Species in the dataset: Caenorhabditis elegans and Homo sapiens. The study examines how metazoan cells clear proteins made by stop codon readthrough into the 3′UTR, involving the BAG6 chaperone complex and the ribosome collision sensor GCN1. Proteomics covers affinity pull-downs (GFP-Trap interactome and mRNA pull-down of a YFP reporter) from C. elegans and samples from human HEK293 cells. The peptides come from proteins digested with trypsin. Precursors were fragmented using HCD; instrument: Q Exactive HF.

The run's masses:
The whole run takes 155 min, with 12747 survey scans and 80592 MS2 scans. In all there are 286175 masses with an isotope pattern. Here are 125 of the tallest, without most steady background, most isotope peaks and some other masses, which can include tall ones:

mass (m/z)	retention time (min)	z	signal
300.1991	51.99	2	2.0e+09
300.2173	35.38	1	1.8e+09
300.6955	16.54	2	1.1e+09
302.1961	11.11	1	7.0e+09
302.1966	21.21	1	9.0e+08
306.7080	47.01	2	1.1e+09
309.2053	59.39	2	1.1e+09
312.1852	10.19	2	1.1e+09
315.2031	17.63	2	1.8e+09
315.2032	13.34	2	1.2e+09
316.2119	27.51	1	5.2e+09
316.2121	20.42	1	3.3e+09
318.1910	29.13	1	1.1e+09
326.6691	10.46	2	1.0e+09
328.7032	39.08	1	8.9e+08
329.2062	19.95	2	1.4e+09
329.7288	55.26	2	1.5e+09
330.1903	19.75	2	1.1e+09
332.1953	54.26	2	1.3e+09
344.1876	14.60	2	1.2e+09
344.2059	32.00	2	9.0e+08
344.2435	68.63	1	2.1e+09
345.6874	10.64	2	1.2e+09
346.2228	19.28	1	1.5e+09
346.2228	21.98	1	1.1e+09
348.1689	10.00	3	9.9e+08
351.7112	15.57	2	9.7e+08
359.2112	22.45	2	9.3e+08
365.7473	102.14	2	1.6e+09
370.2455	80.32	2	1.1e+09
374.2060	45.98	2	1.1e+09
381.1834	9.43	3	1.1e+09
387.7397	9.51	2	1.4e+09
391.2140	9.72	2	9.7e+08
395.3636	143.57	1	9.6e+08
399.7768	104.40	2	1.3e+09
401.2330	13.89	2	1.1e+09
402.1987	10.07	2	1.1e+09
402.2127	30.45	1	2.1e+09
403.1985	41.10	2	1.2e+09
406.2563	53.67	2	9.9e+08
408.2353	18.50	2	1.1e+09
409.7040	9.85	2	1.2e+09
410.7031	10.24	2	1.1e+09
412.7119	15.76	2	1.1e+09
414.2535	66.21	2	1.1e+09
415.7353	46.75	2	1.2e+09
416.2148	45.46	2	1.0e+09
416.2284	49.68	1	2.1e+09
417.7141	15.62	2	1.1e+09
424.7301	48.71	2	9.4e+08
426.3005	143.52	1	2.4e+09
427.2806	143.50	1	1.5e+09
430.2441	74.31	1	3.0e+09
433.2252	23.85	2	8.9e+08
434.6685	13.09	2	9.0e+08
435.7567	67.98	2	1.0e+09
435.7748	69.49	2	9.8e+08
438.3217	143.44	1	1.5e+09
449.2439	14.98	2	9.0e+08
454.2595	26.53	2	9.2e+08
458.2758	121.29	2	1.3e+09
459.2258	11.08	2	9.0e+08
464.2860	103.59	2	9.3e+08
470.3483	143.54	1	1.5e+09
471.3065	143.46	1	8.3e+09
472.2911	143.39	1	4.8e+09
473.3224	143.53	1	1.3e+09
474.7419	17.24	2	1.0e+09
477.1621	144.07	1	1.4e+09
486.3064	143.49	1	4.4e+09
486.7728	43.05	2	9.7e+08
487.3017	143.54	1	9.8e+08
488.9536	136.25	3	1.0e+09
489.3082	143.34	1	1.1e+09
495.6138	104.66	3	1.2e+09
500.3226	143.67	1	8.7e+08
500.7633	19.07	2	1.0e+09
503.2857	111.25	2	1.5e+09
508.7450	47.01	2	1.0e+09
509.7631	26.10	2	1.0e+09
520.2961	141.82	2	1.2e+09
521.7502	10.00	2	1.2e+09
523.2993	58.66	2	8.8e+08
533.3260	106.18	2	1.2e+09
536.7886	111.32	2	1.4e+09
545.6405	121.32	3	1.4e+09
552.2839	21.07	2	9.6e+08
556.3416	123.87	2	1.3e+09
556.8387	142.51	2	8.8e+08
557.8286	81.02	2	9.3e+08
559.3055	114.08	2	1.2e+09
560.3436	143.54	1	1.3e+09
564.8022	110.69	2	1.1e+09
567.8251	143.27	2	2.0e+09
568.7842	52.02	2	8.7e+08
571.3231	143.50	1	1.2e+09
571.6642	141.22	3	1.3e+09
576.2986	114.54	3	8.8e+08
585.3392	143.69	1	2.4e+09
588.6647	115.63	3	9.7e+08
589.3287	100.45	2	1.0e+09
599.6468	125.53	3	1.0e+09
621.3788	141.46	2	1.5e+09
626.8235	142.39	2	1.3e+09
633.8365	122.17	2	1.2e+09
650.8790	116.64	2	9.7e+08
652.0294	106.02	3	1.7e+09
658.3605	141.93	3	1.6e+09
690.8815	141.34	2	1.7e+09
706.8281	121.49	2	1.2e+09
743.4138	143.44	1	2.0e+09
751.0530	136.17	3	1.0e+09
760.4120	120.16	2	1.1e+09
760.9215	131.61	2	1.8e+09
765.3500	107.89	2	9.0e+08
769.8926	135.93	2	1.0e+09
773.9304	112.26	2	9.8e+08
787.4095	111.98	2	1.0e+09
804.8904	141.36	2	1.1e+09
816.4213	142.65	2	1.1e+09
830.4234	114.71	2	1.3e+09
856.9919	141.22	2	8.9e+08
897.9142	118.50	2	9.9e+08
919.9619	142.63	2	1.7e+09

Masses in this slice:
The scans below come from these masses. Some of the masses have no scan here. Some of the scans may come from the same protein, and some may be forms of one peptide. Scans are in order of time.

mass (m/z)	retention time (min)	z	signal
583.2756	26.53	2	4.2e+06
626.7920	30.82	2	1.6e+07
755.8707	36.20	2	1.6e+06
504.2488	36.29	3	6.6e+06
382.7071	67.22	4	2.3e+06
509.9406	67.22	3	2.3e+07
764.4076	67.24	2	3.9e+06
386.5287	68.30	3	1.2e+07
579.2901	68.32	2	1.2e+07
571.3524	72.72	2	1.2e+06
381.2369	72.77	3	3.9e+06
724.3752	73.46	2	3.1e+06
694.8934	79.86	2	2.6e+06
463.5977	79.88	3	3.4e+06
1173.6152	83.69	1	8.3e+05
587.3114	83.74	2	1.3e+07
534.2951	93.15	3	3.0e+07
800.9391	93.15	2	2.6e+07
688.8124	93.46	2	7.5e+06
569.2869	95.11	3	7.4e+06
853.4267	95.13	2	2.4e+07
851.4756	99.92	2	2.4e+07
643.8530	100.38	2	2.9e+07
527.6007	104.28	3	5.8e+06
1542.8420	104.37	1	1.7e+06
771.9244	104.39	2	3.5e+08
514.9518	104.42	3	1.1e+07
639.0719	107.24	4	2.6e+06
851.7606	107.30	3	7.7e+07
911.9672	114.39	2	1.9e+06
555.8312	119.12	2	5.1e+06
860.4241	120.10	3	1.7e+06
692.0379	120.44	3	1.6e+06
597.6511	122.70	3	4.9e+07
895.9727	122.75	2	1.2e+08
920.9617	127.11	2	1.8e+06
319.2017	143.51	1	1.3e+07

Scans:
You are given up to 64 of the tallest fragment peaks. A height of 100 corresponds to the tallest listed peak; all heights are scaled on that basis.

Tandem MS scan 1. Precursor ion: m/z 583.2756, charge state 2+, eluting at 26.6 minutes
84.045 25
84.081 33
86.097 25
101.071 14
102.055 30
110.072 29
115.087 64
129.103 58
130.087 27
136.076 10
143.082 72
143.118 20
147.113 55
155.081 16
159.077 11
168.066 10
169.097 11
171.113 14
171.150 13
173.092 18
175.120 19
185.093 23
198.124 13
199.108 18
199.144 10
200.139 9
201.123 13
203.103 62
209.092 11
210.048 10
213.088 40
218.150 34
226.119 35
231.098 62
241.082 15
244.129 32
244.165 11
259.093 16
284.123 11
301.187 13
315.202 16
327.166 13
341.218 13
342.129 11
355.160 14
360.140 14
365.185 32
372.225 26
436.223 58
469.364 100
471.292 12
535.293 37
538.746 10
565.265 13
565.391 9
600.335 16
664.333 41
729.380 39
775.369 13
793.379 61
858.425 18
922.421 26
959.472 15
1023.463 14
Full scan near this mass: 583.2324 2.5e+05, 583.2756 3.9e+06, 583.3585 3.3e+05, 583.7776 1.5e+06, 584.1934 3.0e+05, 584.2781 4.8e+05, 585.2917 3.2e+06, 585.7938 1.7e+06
Fragment annotation: 147.113 y1 | 218.150 y2 | 365.185 y3 | 436.223 y4 | 535.293 y5 | 664.333 y6 | 793.379 y7 | 922.421 y8 | 1023.463 y9 | 143.082 b2 | 244.129 b3 | 129.103 y1-H2O | 130.087 y1-NH3 | 200.139 y2-H2O | 201.123 y2-NH3 | 301.187 y3-CH4SO | 372.225 y4-CH4SO | 471.292 y5-CH4SO | 600.335 y6-CH4SO | 729.380 y7-CH4SO | 775.369 y7-H2O | 858.425 y8-CH4SO | 959.472 y9-CH4SO | 538.746 y10-H2O++ | 226.119 b3-H2O | 355.160 b4-H2O | 115.087 a2 | 342.129 TEE-H2O internal | 360.140 TEE internal | 84.045 E-H2O immonium | 84.081 K-NH3 immonium | 102.055 E immonium
Best candidate: AATEEEVAM[Oxidation]AK [99%]

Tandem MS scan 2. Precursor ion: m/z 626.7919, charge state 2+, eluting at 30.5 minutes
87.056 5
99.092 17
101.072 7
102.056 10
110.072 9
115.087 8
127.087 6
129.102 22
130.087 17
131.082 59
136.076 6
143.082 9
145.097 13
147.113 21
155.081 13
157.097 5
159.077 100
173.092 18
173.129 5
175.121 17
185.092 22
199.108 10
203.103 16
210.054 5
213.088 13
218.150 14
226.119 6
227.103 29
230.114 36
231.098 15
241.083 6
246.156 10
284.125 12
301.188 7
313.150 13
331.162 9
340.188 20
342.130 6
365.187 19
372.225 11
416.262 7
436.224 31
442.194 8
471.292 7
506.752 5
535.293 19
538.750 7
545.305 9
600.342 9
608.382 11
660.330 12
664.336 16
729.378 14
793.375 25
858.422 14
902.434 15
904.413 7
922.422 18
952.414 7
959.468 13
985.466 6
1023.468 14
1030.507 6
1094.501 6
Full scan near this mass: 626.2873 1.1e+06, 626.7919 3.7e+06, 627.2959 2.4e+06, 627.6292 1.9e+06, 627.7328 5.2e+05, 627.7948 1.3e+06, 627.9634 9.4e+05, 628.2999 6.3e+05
Against scan 1, this peptide measures about 87.03 Da heavier. The peaks in common include scan 1's y2, y3, y4, y5, y6, y7, y8 and y9. Moved by the same mass: scan 1's b2 to 230.114 (b3 here), b3 to 331.162 (b4 here).
Fragment annotation: 147.113 y1 | 218.150 y2 | 365.187 y3 | 436.224 y4 | 535.293 y5 | 664.336 y6 | 793.375 y7 | 922.422 y8 | 1023.468 y9 | 1094.501 y10 | 159.077 b2 | 230.114 b3 | 331.162 b4 | 129.102 y1-H2O | 130.087 y1-NH3 | 301.188 y3-CH4SO | 372.225 y4-CH4SO | 471.292 y5-CH4SO | 729.378 y7-CH4SO | 858.422 y8-CH4SO | 904.413 y8-H2O | 959.468 y9-CH4SO | 1030.507 y10-CH4SO | 538.750 y10-H2O++ | 313.150 b4-H2O | 442.194 b5-H2O | 131.082 a2 | 115.087 AA-CO internal | 143.082 AA internal | 145.097 AT-CO internal | 155.081 AT-H2O internal | 173.092 AT internal | 203.103 TE-CO internal | 213.088 TE-H2O internal | 231.098 TE internal | 102.056 E immonium
Best candidate: SAATEEEVAM[Oxidation]AK [99%]

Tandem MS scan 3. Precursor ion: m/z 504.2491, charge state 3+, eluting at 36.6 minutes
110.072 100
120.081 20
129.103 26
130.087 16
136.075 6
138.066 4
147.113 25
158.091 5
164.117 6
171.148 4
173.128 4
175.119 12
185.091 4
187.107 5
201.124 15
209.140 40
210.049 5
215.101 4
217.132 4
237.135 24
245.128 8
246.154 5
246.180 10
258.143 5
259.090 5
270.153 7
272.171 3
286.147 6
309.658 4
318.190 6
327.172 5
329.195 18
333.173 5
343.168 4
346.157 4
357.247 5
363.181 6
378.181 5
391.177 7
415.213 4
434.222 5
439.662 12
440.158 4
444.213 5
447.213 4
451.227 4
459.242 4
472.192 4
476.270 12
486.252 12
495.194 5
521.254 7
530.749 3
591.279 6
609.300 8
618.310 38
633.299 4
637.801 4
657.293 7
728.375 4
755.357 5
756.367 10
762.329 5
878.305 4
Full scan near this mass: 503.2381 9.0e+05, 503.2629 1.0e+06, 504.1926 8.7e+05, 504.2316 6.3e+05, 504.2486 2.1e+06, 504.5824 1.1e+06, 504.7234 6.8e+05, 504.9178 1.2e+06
Fragment annotation: 147.113 y1 | 333.173 y3 | 434.222 y4 | 521.254 y5 | 618.310 y6 | 309.658 y6++ | 755.357 y7 | 378.181 y7++ | 530.749 y10++ | 637.801 y12++ | 237.135 b2 | 451.227 b4 | 609.300 b6 | 756.367 b7 | 447.213 b8++ | 129.103 y1-H2O | 130.087 y1-NH3 | 258.143 y2-H2O | 318.190 b3-H2O | 591.279 b6-H2O | 209.140 a2 | 185.091 PS internal | 187.107 VD-CO internal | 215.101 VD internal | 110.072 H immonium | 120.081 F immonium
Best candidate: HVVDSAFHPSTGEK [99%]

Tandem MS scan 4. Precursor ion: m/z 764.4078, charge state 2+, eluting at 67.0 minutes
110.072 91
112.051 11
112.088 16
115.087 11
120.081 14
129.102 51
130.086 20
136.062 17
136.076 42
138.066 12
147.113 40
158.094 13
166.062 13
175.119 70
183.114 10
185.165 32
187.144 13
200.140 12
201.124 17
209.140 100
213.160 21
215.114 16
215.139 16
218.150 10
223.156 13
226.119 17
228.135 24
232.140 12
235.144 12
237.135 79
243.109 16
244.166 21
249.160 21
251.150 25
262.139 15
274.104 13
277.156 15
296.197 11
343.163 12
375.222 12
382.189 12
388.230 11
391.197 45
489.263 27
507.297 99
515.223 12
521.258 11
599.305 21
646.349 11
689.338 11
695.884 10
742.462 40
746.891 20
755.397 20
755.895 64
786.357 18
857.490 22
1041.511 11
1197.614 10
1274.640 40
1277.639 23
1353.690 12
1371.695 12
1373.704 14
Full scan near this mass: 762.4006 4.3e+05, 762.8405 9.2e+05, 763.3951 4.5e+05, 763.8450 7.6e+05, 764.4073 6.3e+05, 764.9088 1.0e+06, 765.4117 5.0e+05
Fragment annotation: 175.119 y1 | 232.140 y2 | 388.230 y4 | 742.462 y8 | 857.490 y9 | 507.297 y10++ | 646.349 y12++ | 695.884 y13++ | 237.135 b2 | 515.223 b4 | 786.357 b6 | 1041.511 b9 | 521.258 b9++ | 1197.614 b11 | 599.305 b11++ | 1353.690 b13 | 158.094 y1-NH3 | 215.114 y2-NH3 | 1274.640 y12-NH3 | 1373.704 y13-NH3 | 382.189 b3-H2O | 209.140 a2 | 755.397 prec-H2O++ | 755.895 prec-NH3++ | 228.135 AVG internal | 110.072 H immonium | 112.088 R-NH3 immonium | 136.076 Y immonium
Best candidate: HVYDRDLAAVGVGR [99%]

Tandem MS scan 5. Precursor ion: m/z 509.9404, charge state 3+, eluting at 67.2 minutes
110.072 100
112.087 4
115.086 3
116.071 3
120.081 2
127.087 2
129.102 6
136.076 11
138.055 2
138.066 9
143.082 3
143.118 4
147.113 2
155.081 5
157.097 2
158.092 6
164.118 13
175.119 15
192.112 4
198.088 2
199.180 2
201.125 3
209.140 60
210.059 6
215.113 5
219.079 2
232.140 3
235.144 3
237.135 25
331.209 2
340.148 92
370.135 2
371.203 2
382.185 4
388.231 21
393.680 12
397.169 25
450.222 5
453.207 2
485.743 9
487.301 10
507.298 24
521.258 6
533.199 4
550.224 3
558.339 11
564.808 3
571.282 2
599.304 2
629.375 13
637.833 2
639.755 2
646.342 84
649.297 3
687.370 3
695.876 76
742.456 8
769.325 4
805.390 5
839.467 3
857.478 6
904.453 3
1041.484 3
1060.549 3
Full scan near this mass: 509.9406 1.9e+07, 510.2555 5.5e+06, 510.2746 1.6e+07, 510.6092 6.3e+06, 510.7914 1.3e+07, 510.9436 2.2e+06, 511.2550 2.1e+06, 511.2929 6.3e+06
The same neutral mass as scan 4, in a different charge state and at about the same time. Recurring here: scan 4's y1, y2, y4, y8, y9, y10++, y12++ and y13++.
Fragment annotation: 175.119 y1 | 232.140 y2 | 331.209 y3 | 388.231 y4 | 487.301 y5 | 558.339 y6 | 629.375 y7 | 742.456 y8 | 857.478 y9 | 507.298 y10++ | 564.808 y11++ | 646.342 y12++ | 695.876 y13++ | 237.135 b2 | 393.680 b6++ | 450.222 b7++ | 485.743 b8++ | 521.258 b9++ | 599.304 b11++ | 158.092 y1-NH3 | 215.113 y2-NH3 | 371.203 y4-NH3 | 839.467 y9-H2O | 637.833 y12-NH3++ | 687.370 y13-NH3++ | 382.185 b3-H2O | 769.325 b6-NH3 | 209.140 a2 | 115.086 AA-CO internal | 129.102 VG-CO internal | 143.082 AA internal | 157.097 VG internal | 550.224 YDRD internal | 110.072 H immonium | 112.087 R-NH3 immonium | 136.076 Y immonium
Best candidate: HVYDRDLAAVGVGR [99%]

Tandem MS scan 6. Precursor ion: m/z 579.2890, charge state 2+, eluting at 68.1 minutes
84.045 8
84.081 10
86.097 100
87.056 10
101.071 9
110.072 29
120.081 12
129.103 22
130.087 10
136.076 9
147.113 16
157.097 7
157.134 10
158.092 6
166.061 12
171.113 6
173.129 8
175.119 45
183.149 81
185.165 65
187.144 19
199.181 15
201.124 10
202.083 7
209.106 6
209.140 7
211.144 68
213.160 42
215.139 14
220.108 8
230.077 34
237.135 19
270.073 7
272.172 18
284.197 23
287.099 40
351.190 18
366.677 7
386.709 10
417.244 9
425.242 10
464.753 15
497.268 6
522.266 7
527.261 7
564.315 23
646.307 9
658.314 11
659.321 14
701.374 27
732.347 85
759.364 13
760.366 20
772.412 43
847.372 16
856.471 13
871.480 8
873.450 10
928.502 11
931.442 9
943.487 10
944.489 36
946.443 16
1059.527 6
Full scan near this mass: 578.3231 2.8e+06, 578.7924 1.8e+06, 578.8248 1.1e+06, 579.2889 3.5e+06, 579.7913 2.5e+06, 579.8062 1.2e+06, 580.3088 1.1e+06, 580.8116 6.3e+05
Fragment annotation: 175.119 y1 | 417.244 y3 | 564.315 y4 | 701.374 y5 | 351.190 y5++ | 772.412 y6 | 386.709 y6++ | 871.480 y7 | 928.502 y8 | 464.753 y8++ | 522.266 y9++ | 230.077 b2 | 287.099 b3 | 158.092 y1-NH3 | 270.073 b3-NH3 | 87.056 a1 | 202.083 a2 | 527.261 HFLE internal | 84.045 E-H2O immonium | 86.097 L/I immonium | 110.072 H immonium | 120.081 F immonium
Best candidate: NN[Deamidated]GVAHFLER [98%]

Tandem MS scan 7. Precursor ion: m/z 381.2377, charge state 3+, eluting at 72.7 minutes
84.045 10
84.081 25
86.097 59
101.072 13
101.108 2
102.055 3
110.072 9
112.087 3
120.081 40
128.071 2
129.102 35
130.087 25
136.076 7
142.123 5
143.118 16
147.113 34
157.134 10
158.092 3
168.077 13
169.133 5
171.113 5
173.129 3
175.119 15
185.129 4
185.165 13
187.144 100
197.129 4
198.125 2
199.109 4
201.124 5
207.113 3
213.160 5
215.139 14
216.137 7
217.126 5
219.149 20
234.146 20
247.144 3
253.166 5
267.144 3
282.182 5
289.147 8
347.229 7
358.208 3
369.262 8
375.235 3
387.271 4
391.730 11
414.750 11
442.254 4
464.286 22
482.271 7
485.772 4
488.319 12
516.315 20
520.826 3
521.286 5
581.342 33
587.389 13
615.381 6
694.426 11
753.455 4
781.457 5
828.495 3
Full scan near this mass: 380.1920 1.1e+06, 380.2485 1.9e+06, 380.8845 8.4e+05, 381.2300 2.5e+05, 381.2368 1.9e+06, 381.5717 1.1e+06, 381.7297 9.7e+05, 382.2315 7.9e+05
Fragment annotation: 147.113 y1 | 234.146 y2 | 347.229 y3 | 358.208 y6++ | 828.495 y7 | 414.750 y7++ | 464.286 y8++ | 520.826 y9++ | 215.139 b2 | 129.102 y1-H2O | 130.087 y1-NH3 | 216.137 y2-H2O | 197.129 b2-H2O | 187.144 a2 | 375.235 prec-H2O+++ | 173.129 IS-CO internal | 185.165 LV-CO internal | 201.124 IS internal | 213.160 LV internal | 369.262 VLR internal | 482.271 LRPD internal | 84.081 K-NH3 immonium | 86.097 L/I immonium | 101.108 K immonium | 112.087 R-NH3 immonium
Best candidate: TLVLRPDISK [99%]

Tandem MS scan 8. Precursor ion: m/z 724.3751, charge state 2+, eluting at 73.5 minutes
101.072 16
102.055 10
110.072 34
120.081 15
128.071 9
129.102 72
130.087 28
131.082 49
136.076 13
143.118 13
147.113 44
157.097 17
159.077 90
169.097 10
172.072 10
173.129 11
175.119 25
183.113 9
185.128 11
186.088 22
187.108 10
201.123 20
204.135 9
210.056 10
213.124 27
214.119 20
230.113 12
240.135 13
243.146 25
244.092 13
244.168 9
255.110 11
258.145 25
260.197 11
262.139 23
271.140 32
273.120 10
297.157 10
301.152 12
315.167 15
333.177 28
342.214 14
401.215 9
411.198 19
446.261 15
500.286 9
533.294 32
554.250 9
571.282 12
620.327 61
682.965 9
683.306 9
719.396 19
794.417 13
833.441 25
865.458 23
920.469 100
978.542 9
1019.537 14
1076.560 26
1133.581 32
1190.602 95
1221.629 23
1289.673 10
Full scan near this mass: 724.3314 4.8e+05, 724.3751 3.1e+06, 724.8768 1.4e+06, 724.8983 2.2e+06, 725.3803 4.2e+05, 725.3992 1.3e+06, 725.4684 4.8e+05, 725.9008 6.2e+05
Fragment annotation: 147.113 y1 | 262.139 y2 | 333.177 y3 | 446.261 y4 | 533.294 y5 | 620.327 y6 | 719.396 y7 | 833.441 y8 | 920.469 y9 | 1019.537 y10 | 1076.560 y11 | 1133.581 y12 | 1190.602 y13 | 1289.673 y14 | 159.077 b2 | 258.145 b3 | 315.167 b4 | 129.102 y1-H2O | 130.087 y1-NH3 | 240.135 b3-H2O | 297.157 b4-H2O | 411.198 b6-H2O | 131.082 a2 | 157.097 VG internal | 169.097 VS-H2O internal | 172.072 GGG internal | 173.129 SL-CO internal | 183.113 SL-H2O internal | 185.128 LA internal | 187.108 VS internal | 201.123 SL internal | 214.119 NV internal | 271.140 VGGG internal | 301.152 VSN internal
Best candidate: SAVGGGVSNVSSLADK [99%]

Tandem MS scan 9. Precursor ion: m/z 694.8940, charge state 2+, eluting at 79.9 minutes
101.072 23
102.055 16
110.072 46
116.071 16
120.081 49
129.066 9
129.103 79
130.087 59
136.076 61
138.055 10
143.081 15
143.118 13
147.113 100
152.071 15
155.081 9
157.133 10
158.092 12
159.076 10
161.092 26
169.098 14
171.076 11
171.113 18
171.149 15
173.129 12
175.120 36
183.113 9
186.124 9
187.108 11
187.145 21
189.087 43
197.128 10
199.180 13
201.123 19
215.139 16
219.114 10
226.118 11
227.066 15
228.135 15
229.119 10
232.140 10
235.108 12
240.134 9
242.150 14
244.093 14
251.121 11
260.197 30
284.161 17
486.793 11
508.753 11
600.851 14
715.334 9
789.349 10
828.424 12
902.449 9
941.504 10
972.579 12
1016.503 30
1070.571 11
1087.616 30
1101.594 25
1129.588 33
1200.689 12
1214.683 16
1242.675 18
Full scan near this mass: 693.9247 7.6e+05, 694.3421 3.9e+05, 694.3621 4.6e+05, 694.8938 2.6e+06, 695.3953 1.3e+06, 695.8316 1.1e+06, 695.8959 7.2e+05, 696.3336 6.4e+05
Fragment annotation: 147.113 y1 | 260.197 y2 | 972.579 y8 | 486.793 y8++ | 1087.616 y9 | 1200.689 y10 | 600.851 y10++ | 189.087 b2 | 902.449 b8 | 1016.503 b9 | 508.753 b9++ | 1129.588 b10 | 1242.675 b11 | 129.103 y1-H2O | 130.087 y1-NH3 | 1070.571 y9-NH3 | 171.076 b2-H2O | 284.161 b3-H2O | 161.092 a2 | 1101.594 a10 | 102.055 E immonium
Best candidate: STIDTERVNLLK [99%]

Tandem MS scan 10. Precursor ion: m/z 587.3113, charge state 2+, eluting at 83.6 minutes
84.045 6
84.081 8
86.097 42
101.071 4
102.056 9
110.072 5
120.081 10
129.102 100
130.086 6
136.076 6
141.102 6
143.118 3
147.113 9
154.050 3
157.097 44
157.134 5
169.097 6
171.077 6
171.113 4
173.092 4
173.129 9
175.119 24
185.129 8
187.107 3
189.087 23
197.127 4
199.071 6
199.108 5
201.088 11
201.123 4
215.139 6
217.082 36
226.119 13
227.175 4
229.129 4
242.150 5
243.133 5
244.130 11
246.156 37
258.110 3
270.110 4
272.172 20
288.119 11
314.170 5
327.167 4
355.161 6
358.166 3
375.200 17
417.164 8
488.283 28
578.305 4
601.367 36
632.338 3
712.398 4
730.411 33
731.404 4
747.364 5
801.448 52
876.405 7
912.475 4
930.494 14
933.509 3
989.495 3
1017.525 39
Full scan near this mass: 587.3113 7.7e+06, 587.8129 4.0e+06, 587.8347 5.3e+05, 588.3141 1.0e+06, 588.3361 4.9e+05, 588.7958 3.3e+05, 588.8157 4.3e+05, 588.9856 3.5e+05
Fragment annotation: 175.119 y1 | 246.156 y2 | 375.200 y3 | 488.283 y4 | 601.367 y5 | 730.411 y6 | 801.448 y7 | 930.494 y8 | 1017.525 y9 | 157.097 b2 | 244.130 b3 | 229.129 y2-NH3 | 712.398 y6-H2O | 912.475 y8-H2O | 226.119 b3-H2O | 355.161 b4-H2O | 129.102 a2 | 578.305 prec-H2O++ | 169.097 VS-H2O internal | 173.092 EA-CO internal | 187.107 VS internal | 189.087 SE-CO internal | 199.071 SE-H2O internal | 201.088 EA internal | 215.139 EI-CO internal | 217.082 SE internal | 227.175 IL internal | 243.133 EI internal | 270.110 SEA-H2O internal | 288.119 SEA internal | 314.170 AEI internal | 417.164 SEAE internal | 84.045 E-H2O immonium | 86.097 L/I immonium | 102.056 E immonium
Best candidate: GVSEAEILEAR [99%]
Another precursor seems to contribute: LALEDAEIGSR, 2+, precursor 587.31. Ions: 185.129 b2 | 632.338 y6 | 747.364 y7 | 876.405 y8 | 989.495 y9

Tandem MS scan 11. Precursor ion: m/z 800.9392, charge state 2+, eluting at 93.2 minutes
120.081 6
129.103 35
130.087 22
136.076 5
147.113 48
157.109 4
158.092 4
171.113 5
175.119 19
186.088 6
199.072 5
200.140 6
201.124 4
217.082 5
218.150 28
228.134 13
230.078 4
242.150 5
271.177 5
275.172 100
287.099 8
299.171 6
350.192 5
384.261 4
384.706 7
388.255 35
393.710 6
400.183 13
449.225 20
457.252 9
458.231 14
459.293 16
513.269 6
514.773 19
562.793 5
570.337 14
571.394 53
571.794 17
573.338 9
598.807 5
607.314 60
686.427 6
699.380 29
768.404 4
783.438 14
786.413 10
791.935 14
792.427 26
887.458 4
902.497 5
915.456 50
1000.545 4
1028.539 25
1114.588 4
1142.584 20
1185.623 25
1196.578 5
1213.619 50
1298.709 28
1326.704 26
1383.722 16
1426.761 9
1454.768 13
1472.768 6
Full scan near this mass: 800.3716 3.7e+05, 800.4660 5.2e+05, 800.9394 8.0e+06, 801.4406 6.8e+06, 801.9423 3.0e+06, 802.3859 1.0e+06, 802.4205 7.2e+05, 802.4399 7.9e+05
Fragment annotation: 147.113 y1 | 218.150 y2 | 275.172 y3 | 388.255 y4 | 459.293 y5 | 573.338 y6 | 686.427 y7 | 902.497 y9 | 457.252 b5 | 570.337 b6 | 699.380 b7 | 786.413 b8 | 393.710 b8++ | 915.456 b9 | 458.231 b9++ | 1028.539 b10 | 514.773 b10++ | 1142.584 b11 | 571.794 b11++ | 1213.619 b12 | 607.314 b12++ | 1326.704 b13 | 1383.722 b14 | 1454.768 b15 | 129.103 y1-H2O | 130.087 y1-NH3 | 200.140 y2-H2O | 201.124 y2-NH3 | 1426.761 y15-H2O | 768.404 b8-H2O | 384.706 b8-H2O++ | 449.225 b9-H2O++ | 562.793 b11-H2O++ | 887.458 a9 | 1000.545 a10 | 1114.588 a11 | 1185.623 a12 | 1298.709 a13 | 791.935 prec-H2O++ | 792.427 prec-NH3++ | 158.092 NA-CO internal | 171.113 IG internal | 186.088 NA internal | 199.072 ES-H2O internal | 217.082 ES internal | 228.134 LN internal | 242.150 AIG internal | 299.171 LNA internal
Best candidate: RASAALESELNAIGAK [99%]

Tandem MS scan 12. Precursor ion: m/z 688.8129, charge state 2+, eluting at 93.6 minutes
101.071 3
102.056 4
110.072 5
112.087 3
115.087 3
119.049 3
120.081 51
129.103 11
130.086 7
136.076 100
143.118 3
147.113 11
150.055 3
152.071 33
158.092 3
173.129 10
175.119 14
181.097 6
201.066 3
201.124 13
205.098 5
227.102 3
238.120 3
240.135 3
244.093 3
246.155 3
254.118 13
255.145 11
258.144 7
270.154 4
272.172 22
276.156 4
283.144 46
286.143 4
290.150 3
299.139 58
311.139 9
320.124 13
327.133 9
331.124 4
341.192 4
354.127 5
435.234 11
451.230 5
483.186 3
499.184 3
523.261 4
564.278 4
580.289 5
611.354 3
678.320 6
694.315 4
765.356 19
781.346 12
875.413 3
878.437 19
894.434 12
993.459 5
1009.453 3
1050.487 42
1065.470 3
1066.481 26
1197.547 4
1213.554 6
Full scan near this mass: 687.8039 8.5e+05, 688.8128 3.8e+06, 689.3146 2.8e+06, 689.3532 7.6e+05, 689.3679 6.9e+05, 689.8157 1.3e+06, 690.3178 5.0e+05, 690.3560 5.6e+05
Fragment annotation: no ion series assigned
Best candidate: no confident match

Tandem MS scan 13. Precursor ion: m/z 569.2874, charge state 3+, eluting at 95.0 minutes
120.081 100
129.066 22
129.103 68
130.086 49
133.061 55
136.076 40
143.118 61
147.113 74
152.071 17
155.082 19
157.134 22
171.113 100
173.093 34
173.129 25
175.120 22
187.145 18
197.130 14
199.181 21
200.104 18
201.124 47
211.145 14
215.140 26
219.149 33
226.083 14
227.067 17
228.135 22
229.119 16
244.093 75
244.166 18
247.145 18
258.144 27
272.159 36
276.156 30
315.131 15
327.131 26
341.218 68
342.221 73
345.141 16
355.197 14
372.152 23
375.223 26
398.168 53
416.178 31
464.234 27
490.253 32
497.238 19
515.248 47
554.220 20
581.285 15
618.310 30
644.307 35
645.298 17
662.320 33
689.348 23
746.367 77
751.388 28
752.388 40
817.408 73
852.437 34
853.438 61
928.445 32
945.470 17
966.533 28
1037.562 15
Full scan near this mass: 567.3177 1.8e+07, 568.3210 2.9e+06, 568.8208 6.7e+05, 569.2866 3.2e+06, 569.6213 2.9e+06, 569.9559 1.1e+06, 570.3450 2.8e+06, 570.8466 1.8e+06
Fragment annotation: 147.113 y1 | 276.156 y2 | 375.223 y3 | 490.253 y4 | 618.310 y5 | 689.348 y6 | 746.367 y7 | 817.408 y8 | 945.470 y9 | 244.093 b2 | 345.141 b3 | 416.178 b4 | 515.248 b5 | 662.320 b6 | 129.103 y1-H2O | 130.086 y1-NH3 | 258.144 y2-H2O | 928.445 y9-NH3 | 464.234 y9-H2O++ | 226.083 b2-H2O | 227.067 b2-NH3 | 327.131 b3-H2O | 398.168 b4-H2O | 497.238 b5-H2O | 644.307 b6-H2O | 129.066 AG internal | 143.118 AV-CO internal | 155.082 TA-H2O internal | 171.113 AV internal | 173.093 TA internal | 200.104 QA internal | 201.124 VE-CO internal | 219.149 VF-CO internal | 228.135 VQ internal | 229.119 VE internal | 247.145 VF internal | 272.159 TAV internal | 315.131 AQD internal | 372.152 GAQD internal | 120.081 F immonium
Best candidate: DQTAVFVQAGAQDVEK [99%]

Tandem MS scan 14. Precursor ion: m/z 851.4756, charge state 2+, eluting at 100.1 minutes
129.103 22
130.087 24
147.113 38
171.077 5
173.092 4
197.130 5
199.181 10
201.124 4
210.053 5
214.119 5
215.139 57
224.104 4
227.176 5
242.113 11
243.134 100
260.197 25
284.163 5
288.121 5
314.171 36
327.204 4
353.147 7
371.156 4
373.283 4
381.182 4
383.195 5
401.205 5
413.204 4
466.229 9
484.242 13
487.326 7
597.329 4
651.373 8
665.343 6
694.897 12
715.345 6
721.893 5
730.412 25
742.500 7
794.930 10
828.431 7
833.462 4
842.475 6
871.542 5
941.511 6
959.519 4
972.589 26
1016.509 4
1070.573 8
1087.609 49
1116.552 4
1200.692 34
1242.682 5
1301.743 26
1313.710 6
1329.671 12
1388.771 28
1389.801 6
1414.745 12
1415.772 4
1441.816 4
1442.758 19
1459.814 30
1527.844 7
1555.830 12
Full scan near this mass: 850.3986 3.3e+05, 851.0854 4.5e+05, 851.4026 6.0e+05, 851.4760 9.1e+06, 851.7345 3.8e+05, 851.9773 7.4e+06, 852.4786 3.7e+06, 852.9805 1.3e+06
Against scan 9, the neutral mass is about 313.16 Da heavier. Recurring here: that scan's y1, y2, y8, y9 and y10. Moved by the same mass, divided by the ion's charge: scan 9's b9 to 1329.671 (b12 here), b9++ to 665.343 (b12++ here), b10 to 1442.758 (b13 here), b11 to 1555.830 (b14 here).
Fragment annotation: 147.113 y1 | 260.197 y2 | 373.283 y3 | 487.326 y4 | 742.500 y6 | 871.542 y7 | 972.589 y8 | 1087.609 y9 | 1200.692 y10 | 1301.743 y11 | 651.373 y11++ | 1388.771 y12 | 694.897 y12++ | 1459.814 y13 | 730.412 y13++ | 794.930 y14++ | 243.134 b2 | 314.171 b3 | 401.205 b4 | 1116.552 b10 | 1329.671 b12 | 665.343 b12++ | 1442.758 b13 | 1555.830 b14 | 129.103 y1-H2O | 130.087 y1-NH3 | 1070.573 y9-NH3 | 1441.816 y13-H2O | 721.893 y13-NH3++ | 383.195 b4-H2O | 484.242 b5-H2O | 597.329 b6-H2O | 215.139 a2 | 1527.844 a14 | 842.475 prec-H2O++ | 199.181 LL-CO internal | 214.119 VN internal | 227.176 LL internal | 288.121 EAS internal | 327.204 VNL internal
Best candidate: LEASTIDTERVNLLK [99%]

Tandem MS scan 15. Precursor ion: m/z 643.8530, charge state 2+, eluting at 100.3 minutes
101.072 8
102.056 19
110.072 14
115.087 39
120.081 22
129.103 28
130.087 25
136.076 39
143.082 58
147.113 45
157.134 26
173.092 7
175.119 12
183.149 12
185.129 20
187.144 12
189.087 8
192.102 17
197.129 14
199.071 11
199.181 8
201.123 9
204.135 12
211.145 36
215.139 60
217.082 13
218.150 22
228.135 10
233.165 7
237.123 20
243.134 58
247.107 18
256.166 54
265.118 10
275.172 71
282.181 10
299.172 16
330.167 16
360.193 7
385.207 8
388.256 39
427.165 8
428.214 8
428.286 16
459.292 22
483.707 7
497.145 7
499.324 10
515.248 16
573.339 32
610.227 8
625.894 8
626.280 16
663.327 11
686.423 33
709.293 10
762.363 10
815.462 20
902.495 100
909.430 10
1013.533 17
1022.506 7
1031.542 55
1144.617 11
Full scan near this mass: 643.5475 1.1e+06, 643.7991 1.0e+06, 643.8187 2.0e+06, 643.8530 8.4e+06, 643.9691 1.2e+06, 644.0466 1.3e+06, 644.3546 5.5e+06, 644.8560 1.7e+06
Relative to scan 11, the neutral mass is about 314.17 Da lighter. The peaks in common include that scan's y1, y2, y3, y4, y5, y6, y7 and y9. Shifted by that mass: scan 11's b5 to 143.082 (b2 here), b6 to 256.166 (b3 here), b7 to 385.207 (b4 here).
Fragment annotation: 147.113 y1 | 218.150 y2 | 275.172 y3 | 388.256 y4 | 459.292 y5 | 573.339 y6 | 686.423 y7 | 815.462 y8 | 902.495 y9 | 1031.542 y10 | 1144.617 y11 | 143.082 b2 | 256.166 b3 | 385.207 b4 | 129.103 y1-H2O | 130.087 y1-NH3 | 201.123 y2-NH3 | 1013.533 y10-H2O | 115.087 a2 | 157.134 AL-CO internal | 185.129 AL internal | 189.087 ES-CO internal | 199.071 ES-H2O internal | 215.139 LE-CO internal | 217.082 ES internal | 228.135 LN internal | 243.134 LE internal | 299.172 LNA internal | 330.167 LES internal | 428.214 ELNA internal | 102.056 E immonium
Best candidate: AALESELNAIGAK [99%]

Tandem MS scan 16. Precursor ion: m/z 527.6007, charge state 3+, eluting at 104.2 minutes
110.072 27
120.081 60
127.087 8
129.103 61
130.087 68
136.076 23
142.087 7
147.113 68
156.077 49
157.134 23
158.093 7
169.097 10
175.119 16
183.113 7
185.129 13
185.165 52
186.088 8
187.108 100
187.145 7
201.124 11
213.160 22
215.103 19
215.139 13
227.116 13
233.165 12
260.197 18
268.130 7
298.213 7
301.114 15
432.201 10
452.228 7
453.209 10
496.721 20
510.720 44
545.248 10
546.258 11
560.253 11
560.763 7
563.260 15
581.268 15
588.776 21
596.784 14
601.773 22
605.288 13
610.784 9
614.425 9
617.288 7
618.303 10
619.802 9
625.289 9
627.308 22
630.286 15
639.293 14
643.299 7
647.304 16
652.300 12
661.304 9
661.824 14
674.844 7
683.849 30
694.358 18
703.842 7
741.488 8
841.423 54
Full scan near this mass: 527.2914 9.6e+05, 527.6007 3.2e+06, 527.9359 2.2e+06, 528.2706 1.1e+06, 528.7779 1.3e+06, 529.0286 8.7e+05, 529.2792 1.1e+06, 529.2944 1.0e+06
Fragment annotation: 147.113 y1 | 260.197 y2 | 627.308 y12++ | 683.849 y13++ | 215.103 b2 | 129.103 y1-H2O | 130.087 y1-NH3 | 618.303 y12-H2O++ | 674.844 y13-H2O++ | 187.108 a2
Best candidate: DVLASAPQAEVTTLK and a calcium ion in place of two protons (+37.947 Da), position not fixed by the fragments [25%]; alternatively none of these [75%]

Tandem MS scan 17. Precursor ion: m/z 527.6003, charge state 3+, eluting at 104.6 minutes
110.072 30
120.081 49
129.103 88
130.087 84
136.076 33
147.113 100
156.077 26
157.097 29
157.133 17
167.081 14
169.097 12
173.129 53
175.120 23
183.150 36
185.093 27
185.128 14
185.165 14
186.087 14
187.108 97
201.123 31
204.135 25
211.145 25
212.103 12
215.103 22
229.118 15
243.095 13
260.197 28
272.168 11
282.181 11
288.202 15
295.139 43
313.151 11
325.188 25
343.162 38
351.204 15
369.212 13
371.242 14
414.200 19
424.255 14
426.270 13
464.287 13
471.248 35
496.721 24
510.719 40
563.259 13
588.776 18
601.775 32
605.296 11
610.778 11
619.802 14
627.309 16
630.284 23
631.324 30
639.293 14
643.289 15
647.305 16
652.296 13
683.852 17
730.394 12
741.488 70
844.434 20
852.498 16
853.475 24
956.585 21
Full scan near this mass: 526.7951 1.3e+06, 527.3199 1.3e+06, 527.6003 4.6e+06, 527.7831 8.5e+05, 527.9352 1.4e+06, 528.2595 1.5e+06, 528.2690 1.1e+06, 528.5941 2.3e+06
Fragment annotation: 147.113 y1 | 260.197 y2 | 627.309 y12++ | 683.852 y13++ | 215.103 b2 | 129.103 y1-H2O | 130.087 y1-NH3 | 187.108 a2
Best candidate: DVLASAPQAEVTTLK + a calcium ion in place of two protons (+37.947 Da) (site open) [30%]; alternatively none of these [70%]

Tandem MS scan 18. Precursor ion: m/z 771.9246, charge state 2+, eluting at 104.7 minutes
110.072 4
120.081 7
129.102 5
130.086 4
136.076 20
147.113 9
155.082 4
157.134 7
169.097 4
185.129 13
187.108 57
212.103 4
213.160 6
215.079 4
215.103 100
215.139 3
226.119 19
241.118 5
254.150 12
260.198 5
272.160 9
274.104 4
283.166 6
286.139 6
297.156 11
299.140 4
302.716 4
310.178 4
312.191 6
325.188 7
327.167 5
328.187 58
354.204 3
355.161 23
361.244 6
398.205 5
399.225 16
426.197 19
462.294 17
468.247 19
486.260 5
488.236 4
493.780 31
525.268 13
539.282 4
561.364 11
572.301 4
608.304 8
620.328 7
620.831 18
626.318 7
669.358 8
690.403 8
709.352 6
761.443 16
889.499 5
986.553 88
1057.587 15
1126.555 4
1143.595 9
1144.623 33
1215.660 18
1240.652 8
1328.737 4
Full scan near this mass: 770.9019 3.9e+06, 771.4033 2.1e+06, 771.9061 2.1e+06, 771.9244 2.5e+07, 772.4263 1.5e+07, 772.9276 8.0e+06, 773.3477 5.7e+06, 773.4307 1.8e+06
Fragment annotation: 147.113 y1 | 260.198 y2 | 361.244 y3 | 462.294 y4 | 561.364 y5 | 690.403 y6 | 761.443 y7 | 889.499 y8 | 986.553 y9 | 493.780 y9++ | 1057.587 y10 | 1144.623 y11 | 1215.660 y12 | 1328.737 y13 | 215.103 b2 | 328.187 b3 | 399.225 b4 | 486.260 b5 | 129.102 y1-H2O | 130.086 y1-NH3 | 310.178 b3-H2O | 468.247 b5-H2O | 539.282 b6-H2O | 187.108 a2 | 157.134 LA-CO internal | 169.097 AP internal | 185.129 LA internal | 213.160 VL internal | 215.139 TL internal | 226.119 PQ internal | 254.150 LAS-H2O internal | 272.160 LAS internal | 297.156 APQ internal | 327.167 ASAP internal | 426.197 PQAE internal | 525.268 PQAEV internal | 626.318 PQAEVT internal
Best candidate: DVLASAPQAEVTTLK [99%]

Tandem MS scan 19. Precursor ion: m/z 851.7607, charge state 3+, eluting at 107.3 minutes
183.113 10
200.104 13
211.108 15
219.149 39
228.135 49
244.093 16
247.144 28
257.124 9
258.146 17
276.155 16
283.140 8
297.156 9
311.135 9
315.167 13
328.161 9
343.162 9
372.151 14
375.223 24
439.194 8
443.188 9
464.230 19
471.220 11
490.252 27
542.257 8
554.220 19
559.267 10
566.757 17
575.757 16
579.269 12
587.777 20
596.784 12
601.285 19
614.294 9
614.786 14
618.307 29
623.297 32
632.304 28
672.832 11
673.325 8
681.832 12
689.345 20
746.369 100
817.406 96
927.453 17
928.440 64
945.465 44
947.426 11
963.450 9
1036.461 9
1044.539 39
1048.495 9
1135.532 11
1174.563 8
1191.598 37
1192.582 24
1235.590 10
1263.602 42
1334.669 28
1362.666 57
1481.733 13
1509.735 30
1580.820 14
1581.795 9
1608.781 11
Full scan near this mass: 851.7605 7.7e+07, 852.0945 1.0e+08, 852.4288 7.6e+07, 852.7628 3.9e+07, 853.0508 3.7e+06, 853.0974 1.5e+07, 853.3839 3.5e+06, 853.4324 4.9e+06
Against scan 13, the neutral mass is about 847.42 Da heavier. The peaks in common include scan 13's y2, y3, y4, y5, y6, y7, y8 and y9. Shifted by that mass: scan 13's b3 to 1192.582 (b10 here), b4 to 1263.602 (b11 here), b5 to 1362.666 (b12 here), b6 to 1509.735 (b13 here).
Fragment annotation: 276.155 y2 | 375.223 y3 | 490.252 y4 | 618.307 y5 | 689.345 y6 | 746.369 y7 | 817.406 y8 | 945.465 y9 | 1044.539 y10 | 1191.598 y11 | 228.135 b2 | 315.167 b3 | 963.450 b8 | 1192.582 b10 | 596.784 b10++ | 1263.602 b11 | 632.304 b11++ | 1362.666 b12 | 681.832 b12++ | 1509.735 b13 | 1608.781 b14 | 258.146 y2-H2O | 601.285 y5-NH3 | 927.453 y9-H2O | 928.440 y9-NH3 | 464.230 y9-H2O++ | 211.108 b2-NH3 | 297.156 b3-H2O | 1174.563 b10-H2O | 587.777 b10-H2O++ | 623.297 b11-H2O++ | 672.832 b12-H2O++ | 673.325 b12-NH3++ | 1334.669 a12 | 1481.733 a13 | 200.104 QA internal | 219.149 VF-CO internal | 244.093 DQ internal | 247.144 VF internal | 257.124 QAG internal | 328.161 QAGA internal | 343.162 QDV internal | 372.151 GAQD internal
Best candidate: LNSFTERDQTAVFVQAGAQDVEK [99%]

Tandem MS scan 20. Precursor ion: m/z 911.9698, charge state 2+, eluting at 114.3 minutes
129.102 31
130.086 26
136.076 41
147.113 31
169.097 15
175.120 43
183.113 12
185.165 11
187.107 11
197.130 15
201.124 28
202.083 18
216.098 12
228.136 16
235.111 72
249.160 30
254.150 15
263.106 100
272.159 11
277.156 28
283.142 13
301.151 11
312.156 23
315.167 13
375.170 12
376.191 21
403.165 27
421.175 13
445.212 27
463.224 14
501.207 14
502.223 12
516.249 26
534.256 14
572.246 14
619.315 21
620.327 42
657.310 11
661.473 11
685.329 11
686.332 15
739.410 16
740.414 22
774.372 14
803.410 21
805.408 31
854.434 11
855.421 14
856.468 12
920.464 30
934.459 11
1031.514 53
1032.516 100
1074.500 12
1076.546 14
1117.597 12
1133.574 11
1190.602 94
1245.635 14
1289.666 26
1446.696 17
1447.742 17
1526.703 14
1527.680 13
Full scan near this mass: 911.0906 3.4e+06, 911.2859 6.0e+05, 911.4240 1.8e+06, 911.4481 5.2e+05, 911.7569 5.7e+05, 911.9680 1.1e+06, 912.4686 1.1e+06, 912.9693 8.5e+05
Relative to scan 8, this peptide measures about 375.19 Da heavier. Recurring here: scan 8's y1, y6, y9, y11, y12, y13 and y14. Moved by the same mass: scan 8's b2 to 534.256 (b5 here).
Fragment annotation: 147.113 y1 | 620.327 y6 | 920.464 y9 | 1076.546 y11 | 1133.574 y12 | 1190.602 y13 | 1289.666 y14 | 1447.742 y16 | 263.106 b2 | 376.191 b3 | 463.224 b4 | 534.256 b5 | 129.102 y1-H2O | 130.086 y1-NH3 | 315.167 y3-H2O | 445.212 b4-H2O | 516.249 b5-H2O | 235.111 a2 | 228.136 AVG internal | 254.150 LSA-H2O internal | 272.159 LSA internal | 283.142 VSN-H2O internal | 301.151 VSN internal
Best candidate: M[Dioxidation]VLSAVGGGVSNVSSLADK [85%]; alternatively none of these [15%]

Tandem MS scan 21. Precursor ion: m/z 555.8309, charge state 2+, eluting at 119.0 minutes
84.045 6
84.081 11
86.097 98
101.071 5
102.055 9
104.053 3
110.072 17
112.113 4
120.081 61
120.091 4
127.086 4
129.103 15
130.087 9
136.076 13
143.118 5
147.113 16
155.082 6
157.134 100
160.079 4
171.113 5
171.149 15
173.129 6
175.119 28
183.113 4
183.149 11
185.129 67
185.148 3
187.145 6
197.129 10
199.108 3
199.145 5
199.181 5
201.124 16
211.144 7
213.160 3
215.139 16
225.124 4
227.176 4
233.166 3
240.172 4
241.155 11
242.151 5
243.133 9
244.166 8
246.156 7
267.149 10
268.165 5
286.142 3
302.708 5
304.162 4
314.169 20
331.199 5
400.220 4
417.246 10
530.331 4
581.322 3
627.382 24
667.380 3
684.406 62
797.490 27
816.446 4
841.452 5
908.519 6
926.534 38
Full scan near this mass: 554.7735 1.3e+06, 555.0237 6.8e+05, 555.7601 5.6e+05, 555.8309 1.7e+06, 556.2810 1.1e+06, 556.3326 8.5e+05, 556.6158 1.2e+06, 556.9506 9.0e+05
Fragment annotation: 175.119 y1 | 304.162 y2 | 417.246 y3 | 530.331 y4 | 627.382 y5 | 684.406 y6 | 797.490 y7 | 926.534 y8 | 185.129 b2 | 314.169 b3 | 400.220 y3-NH3 | 667.380 y6-NH3 | 908.519 y8-H2O | 157.134 a2 | 127.086 GP-CO internal | 143.118 IG-CO internal | 155.082 GP internal | 171.113 IG internal | 183.149 PI-CO internal | 199.181 IL-CO internal | 211.144 PI internal | 215.139 IE-CO internal | 225.124 IE-H2O internal | 227.176 IL internal | 243.133 IE internal | 268.165 IGP internal | 84.045 E-H2O immonium | 86.097 L/I immonium | 102.055 E immonium
Best candidate: AIEIGPILER [99%]

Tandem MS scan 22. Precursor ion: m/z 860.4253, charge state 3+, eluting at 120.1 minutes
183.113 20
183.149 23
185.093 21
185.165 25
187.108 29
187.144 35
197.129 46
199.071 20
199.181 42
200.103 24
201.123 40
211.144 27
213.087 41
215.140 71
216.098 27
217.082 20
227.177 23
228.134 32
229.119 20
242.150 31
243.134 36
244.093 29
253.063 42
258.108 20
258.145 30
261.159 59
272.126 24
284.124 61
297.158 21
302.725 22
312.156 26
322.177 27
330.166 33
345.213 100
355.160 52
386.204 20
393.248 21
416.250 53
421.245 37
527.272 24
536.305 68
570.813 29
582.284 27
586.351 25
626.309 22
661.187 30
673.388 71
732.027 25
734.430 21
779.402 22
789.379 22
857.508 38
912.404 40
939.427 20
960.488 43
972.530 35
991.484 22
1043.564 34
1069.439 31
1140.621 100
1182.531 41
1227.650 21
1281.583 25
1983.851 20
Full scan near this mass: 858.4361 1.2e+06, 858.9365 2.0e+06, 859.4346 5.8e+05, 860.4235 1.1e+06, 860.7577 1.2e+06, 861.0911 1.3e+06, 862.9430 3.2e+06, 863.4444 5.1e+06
Fragment annotation: 345.213 y3 | 416.250 y4 | 586.351 y6 | 673.388 y7 | 857.508 y9 | 972.530 y10 | 1043.564 y11 | 1140.621 y12 | 570.813 y12++ | 1227.650 y13 | 215.140 b2 | 330.166 b3 | 197.129 b2-H2O | 312.156 b3-H2O | 187.144 a2 | 242.150 AVA internal | 258.108 ADA internal | 258.145 SAV internal | 284.124 PAD internal | 355.160 PADA internal
Best candidate: LTDFQTSTNSEQSPADAISAVAPTK [90%]

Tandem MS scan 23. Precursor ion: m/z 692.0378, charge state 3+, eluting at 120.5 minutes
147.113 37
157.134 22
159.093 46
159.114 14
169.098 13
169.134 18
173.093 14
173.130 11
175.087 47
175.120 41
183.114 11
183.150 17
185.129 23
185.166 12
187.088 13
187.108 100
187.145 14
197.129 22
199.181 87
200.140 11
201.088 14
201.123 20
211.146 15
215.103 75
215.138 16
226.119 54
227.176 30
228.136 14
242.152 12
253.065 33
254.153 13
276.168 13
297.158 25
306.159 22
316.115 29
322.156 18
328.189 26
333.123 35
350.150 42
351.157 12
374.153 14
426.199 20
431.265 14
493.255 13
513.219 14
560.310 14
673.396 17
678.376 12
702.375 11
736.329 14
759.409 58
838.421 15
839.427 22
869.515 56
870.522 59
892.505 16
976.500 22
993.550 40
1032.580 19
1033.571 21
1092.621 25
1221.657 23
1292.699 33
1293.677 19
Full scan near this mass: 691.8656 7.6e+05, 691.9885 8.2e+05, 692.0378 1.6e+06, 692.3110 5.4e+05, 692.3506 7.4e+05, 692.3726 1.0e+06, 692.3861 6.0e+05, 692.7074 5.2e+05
Compared with scan 18, the neutral mass is about 531.26 Da heavier. Shared peaks include that scan's b2 and b3. Shifted by that mass: scan 18's y1 to 678.376 (y5 here), y3 to 892.505 (y7 here), y4 to 993.550 (y8 here), y5 to 1092.621 (y9 here), y6 to 1221.657 (y10 here).
Fragment annotation: 175.120 y1 | 493.255 y4 | 678.376 y5 | 892.505 y7 | 993.550 y8 | 1092.621 y9 | 1221.657 y10 | 1292.699 y11 | 759.409 y13++ | 215.103 b2 | 328.189 b3 | 702.375 y12-NH3++ | 187.108 a2 | 297.158 APQ internal | 426.199 PQAE internal
Best candidate: DVLASAPQAEVTTLK[Carbamidomethyl]NGFR [90%]

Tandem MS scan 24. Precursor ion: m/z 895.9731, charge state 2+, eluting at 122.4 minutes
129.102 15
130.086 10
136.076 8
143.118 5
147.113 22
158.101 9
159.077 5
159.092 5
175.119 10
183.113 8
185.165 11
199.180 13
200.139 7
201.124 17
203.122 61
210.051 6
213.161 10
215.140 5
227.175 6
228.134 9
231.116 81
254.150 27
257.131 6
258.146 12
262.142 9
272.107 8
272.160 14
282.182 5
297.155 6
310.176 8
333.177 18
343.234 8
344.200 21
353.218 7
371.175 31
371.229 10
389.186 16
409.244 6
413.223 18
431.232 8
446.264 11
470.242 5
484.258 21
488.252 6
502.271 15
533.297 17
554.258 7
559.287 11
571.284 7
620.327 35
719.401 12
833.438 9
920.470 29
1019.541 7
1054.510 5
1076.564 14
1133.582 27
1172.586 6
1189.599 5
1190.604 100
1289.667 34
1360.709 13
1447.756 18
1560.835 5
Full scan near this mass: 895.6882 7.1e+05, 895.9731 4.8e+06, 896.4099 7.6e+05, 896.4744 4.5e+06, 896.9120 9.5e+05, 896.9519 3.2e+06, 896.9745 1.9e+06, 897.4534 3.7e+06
Against scan 20, the neutral mass is about 31.99 Da lighter. Recurring here: that scan's y1, y6, y9, y11, y12, y13, y14 and y16. Shifted by that mass: scan 20's b2 to 231.116, b3 to 344.200, b4 to 431.232, b5 to 502.271.
Fragment annotation: 147.113 y1 | 262.142 y2 | 333.177 y3 | 446.264 y4 | 533.297 y5 | 620.327 y6 | 719.401 y7 | 833.438 y8 | 920.470 y9 | 1019.541 y10 | 1076.564 y11 | 1133.582 y12 | 1190.604 y13 | 1289.667 y14 | 1360.709 y15 | 1447.756 y16 | 1560.835 y17 | 231.116 b2 | 344.200 b3 | 431.232 b4 | 502.271 b5 | 129.102 y1-H2O | 130.086 y1-NH3 | 1172.586 y13-H2O | 413.223 b4-H2O | 484.258 b5-H2O | 203.122 a2 | 159.077 SA internal | 183.113 LS-H2O internal | 185.165 VL-CO internal | 201.124 LS internal | 213.161 VL internal | 228.134 AVG internal | 254.150 LSA-H2O internal | 258.146 SAV internal | 272.160 LSA internal | 371.229 VLSA internal
Best candidate: MVLSAVGGGVSNVSSLADK [99%]

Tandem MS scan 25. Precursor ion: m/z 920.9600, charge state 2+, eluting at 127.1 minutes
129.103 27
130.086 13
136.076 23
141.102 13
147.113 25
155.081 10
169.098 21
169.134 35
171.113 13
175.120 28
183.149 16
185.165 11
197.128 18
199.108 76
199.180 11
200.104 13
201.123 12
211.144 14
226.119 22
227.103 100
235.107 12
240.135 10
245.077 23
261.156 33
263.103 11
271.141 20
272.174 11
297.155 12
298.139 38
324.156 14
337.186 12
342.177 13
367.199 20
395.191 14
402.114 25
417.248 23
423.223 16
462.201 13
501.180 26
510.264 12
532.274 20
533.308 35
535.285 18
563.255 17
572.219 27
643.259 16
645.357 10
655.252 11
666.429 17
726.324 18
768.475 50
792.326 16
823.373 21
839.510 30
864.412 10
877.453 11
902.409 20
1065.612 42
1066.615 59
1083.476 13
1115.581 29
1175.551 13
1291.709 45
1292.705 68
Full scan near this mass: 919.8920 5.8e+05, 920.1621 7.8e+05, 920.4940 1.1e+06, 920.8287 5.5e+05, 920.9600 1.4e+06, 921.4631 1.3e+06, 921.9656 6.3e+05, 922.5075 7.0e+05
Fragment annotation: 147.113 y1 | 261.156 y2 | 417.248 y4 | 532.274 y5 | 645.357 y6 | 1115.581 y10 | 864.412 y16++ | 211.144 b2 | 1083.476 b10 | 129.103 y1-H2O | 130.086 y1-NH3 | 183.149 a2
Best candidate: LPTGNENPEMLLDGVNK [90%]

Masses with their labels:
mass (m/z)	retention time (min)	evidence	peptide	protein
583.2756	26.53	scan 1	AATEEEVAM[Oxidation]AK	ucr-1
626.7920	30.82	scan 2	SAATEEEVAM[Oxidation]AK	ucr-1
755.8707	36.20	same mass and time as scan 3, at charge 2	HVVDSAFHPSTGEK	sfxn-1.5
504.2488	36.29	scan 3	HVVDSAFHPSTGEK	sfxn-1.5
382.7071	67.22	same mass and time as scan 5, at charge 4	HVYDRDLAAVGVGR	ucr-1
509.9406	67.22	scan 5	HVYDRDLAAVGVGR	ucr-1
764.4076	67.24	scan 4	HVYDRDLAAVGVGR	ucr-1
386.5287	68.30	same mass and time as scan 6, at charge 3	NN[Deamidated]GVAHFLER	ucr-1
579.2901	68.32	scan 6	NN[Deamidated]GVAHFLER	ucr-1
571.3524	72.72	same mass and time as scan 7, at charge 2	TLVLRPDISK	sfxn-1.5
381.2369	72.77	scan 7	TLVLRPDISK	sfxn-1.5
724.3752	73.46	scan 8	SAVGGGVSNVSSLADK	ucr-1
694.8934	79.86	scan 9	STIDTERVNLLK	ucr-1
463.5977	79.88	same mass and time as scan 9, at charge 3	STIDTERVNLLK	ucr-1
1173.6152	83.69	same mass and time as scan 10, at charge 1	GVSEAEILEAR	prx-14
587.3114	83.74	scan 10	GVSEAEILEAR	prx-14
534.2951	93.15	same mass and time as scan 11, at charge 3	RASAALESELNAIGAK	ucr-1
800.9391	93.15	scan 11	RASAALESELNAIGAK	ucr-1
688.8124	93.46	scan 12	unknown	-
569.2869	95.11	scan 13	DQTAVFVQAGAQDVEK	ucr-1
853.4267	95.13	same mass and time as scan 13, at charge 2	DQTAVFVQAGAQDVEK	ucr-1
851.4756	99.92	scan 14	LEASTIDTERVNLLK	ucr-1
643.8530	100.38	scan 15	AALESELNAIGAK	ucr-1
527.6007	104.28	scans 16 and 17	DVLASAPQAEVTTLK and a calcium ion in place of two protons (+37.947 Da), position not fixed by the fragments (only a guess)	ucr-1, if the peptide is right
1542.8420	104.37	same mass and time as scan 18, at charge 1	DVLASAPQAEVTTLK	ucr-1
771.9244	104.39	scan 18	DVLASAPQAEVTTLK	ucr-1
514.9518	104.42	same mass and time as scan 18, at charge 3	DVLASAPQAEVTTLK	ucr-1
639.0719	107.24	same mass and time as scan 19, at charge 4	LNSFTERDQTAVFVQAGAQDVEK	ucr-1
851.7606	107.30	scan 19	LNSFTERDQTAVFVQAGAQDVEK	ucr-1
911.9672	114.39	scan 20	M[Dioxidation]VLSAVGGGVSNVSSLADK	ucr-1
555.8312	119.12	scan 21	AIEIGPILER	ekl-1
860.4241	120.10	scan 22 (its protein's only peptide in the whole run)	LTDFQTSTNSEQSPADAISAVAPTK	C55C3.3 (rests on one peptide)
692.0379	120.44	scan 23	DVLASAPQAEVTTLK[Carbamidomethyl]NGFR	ucr-1
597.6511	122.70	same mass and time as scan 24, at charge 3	MVLSAVGGGVSNVSSLADK	ucr-1
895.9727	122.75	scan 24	MVLSAVGGGVSNVSSLADK	ucr-1
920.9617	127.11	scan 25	LPTGNENPEMLLDGVNK	ekl-1
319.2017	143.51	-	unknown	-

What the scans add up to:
- Scans 1, 2, 4, 5, 6, 8, 9, 11, 13, 14, 15, 18, 19, 20, 23 and 24: 14 peptides of Cytochrome b-c1 complex subunit 1, mitochondrial (ucr-1, P98080). These scans cover residues 30-48, 76-85, 94-132, 146-160, 219-237, 372-383 and 439-452 of its 471 residues. Scans 16 and 17 may belong here too.
- Scans 3 and 7: 2 peptides of Sidoreflexin (sfxn-1.5, Q22161). These scans cover residues 7-16 and 76-89 of its 324 residues.
- Scans 21 and 25: 2 peptides of Tudor domain-containing protein (ekl-1, Q19731). These scans cover residues 23-39 and 234-243 of its 606 residues.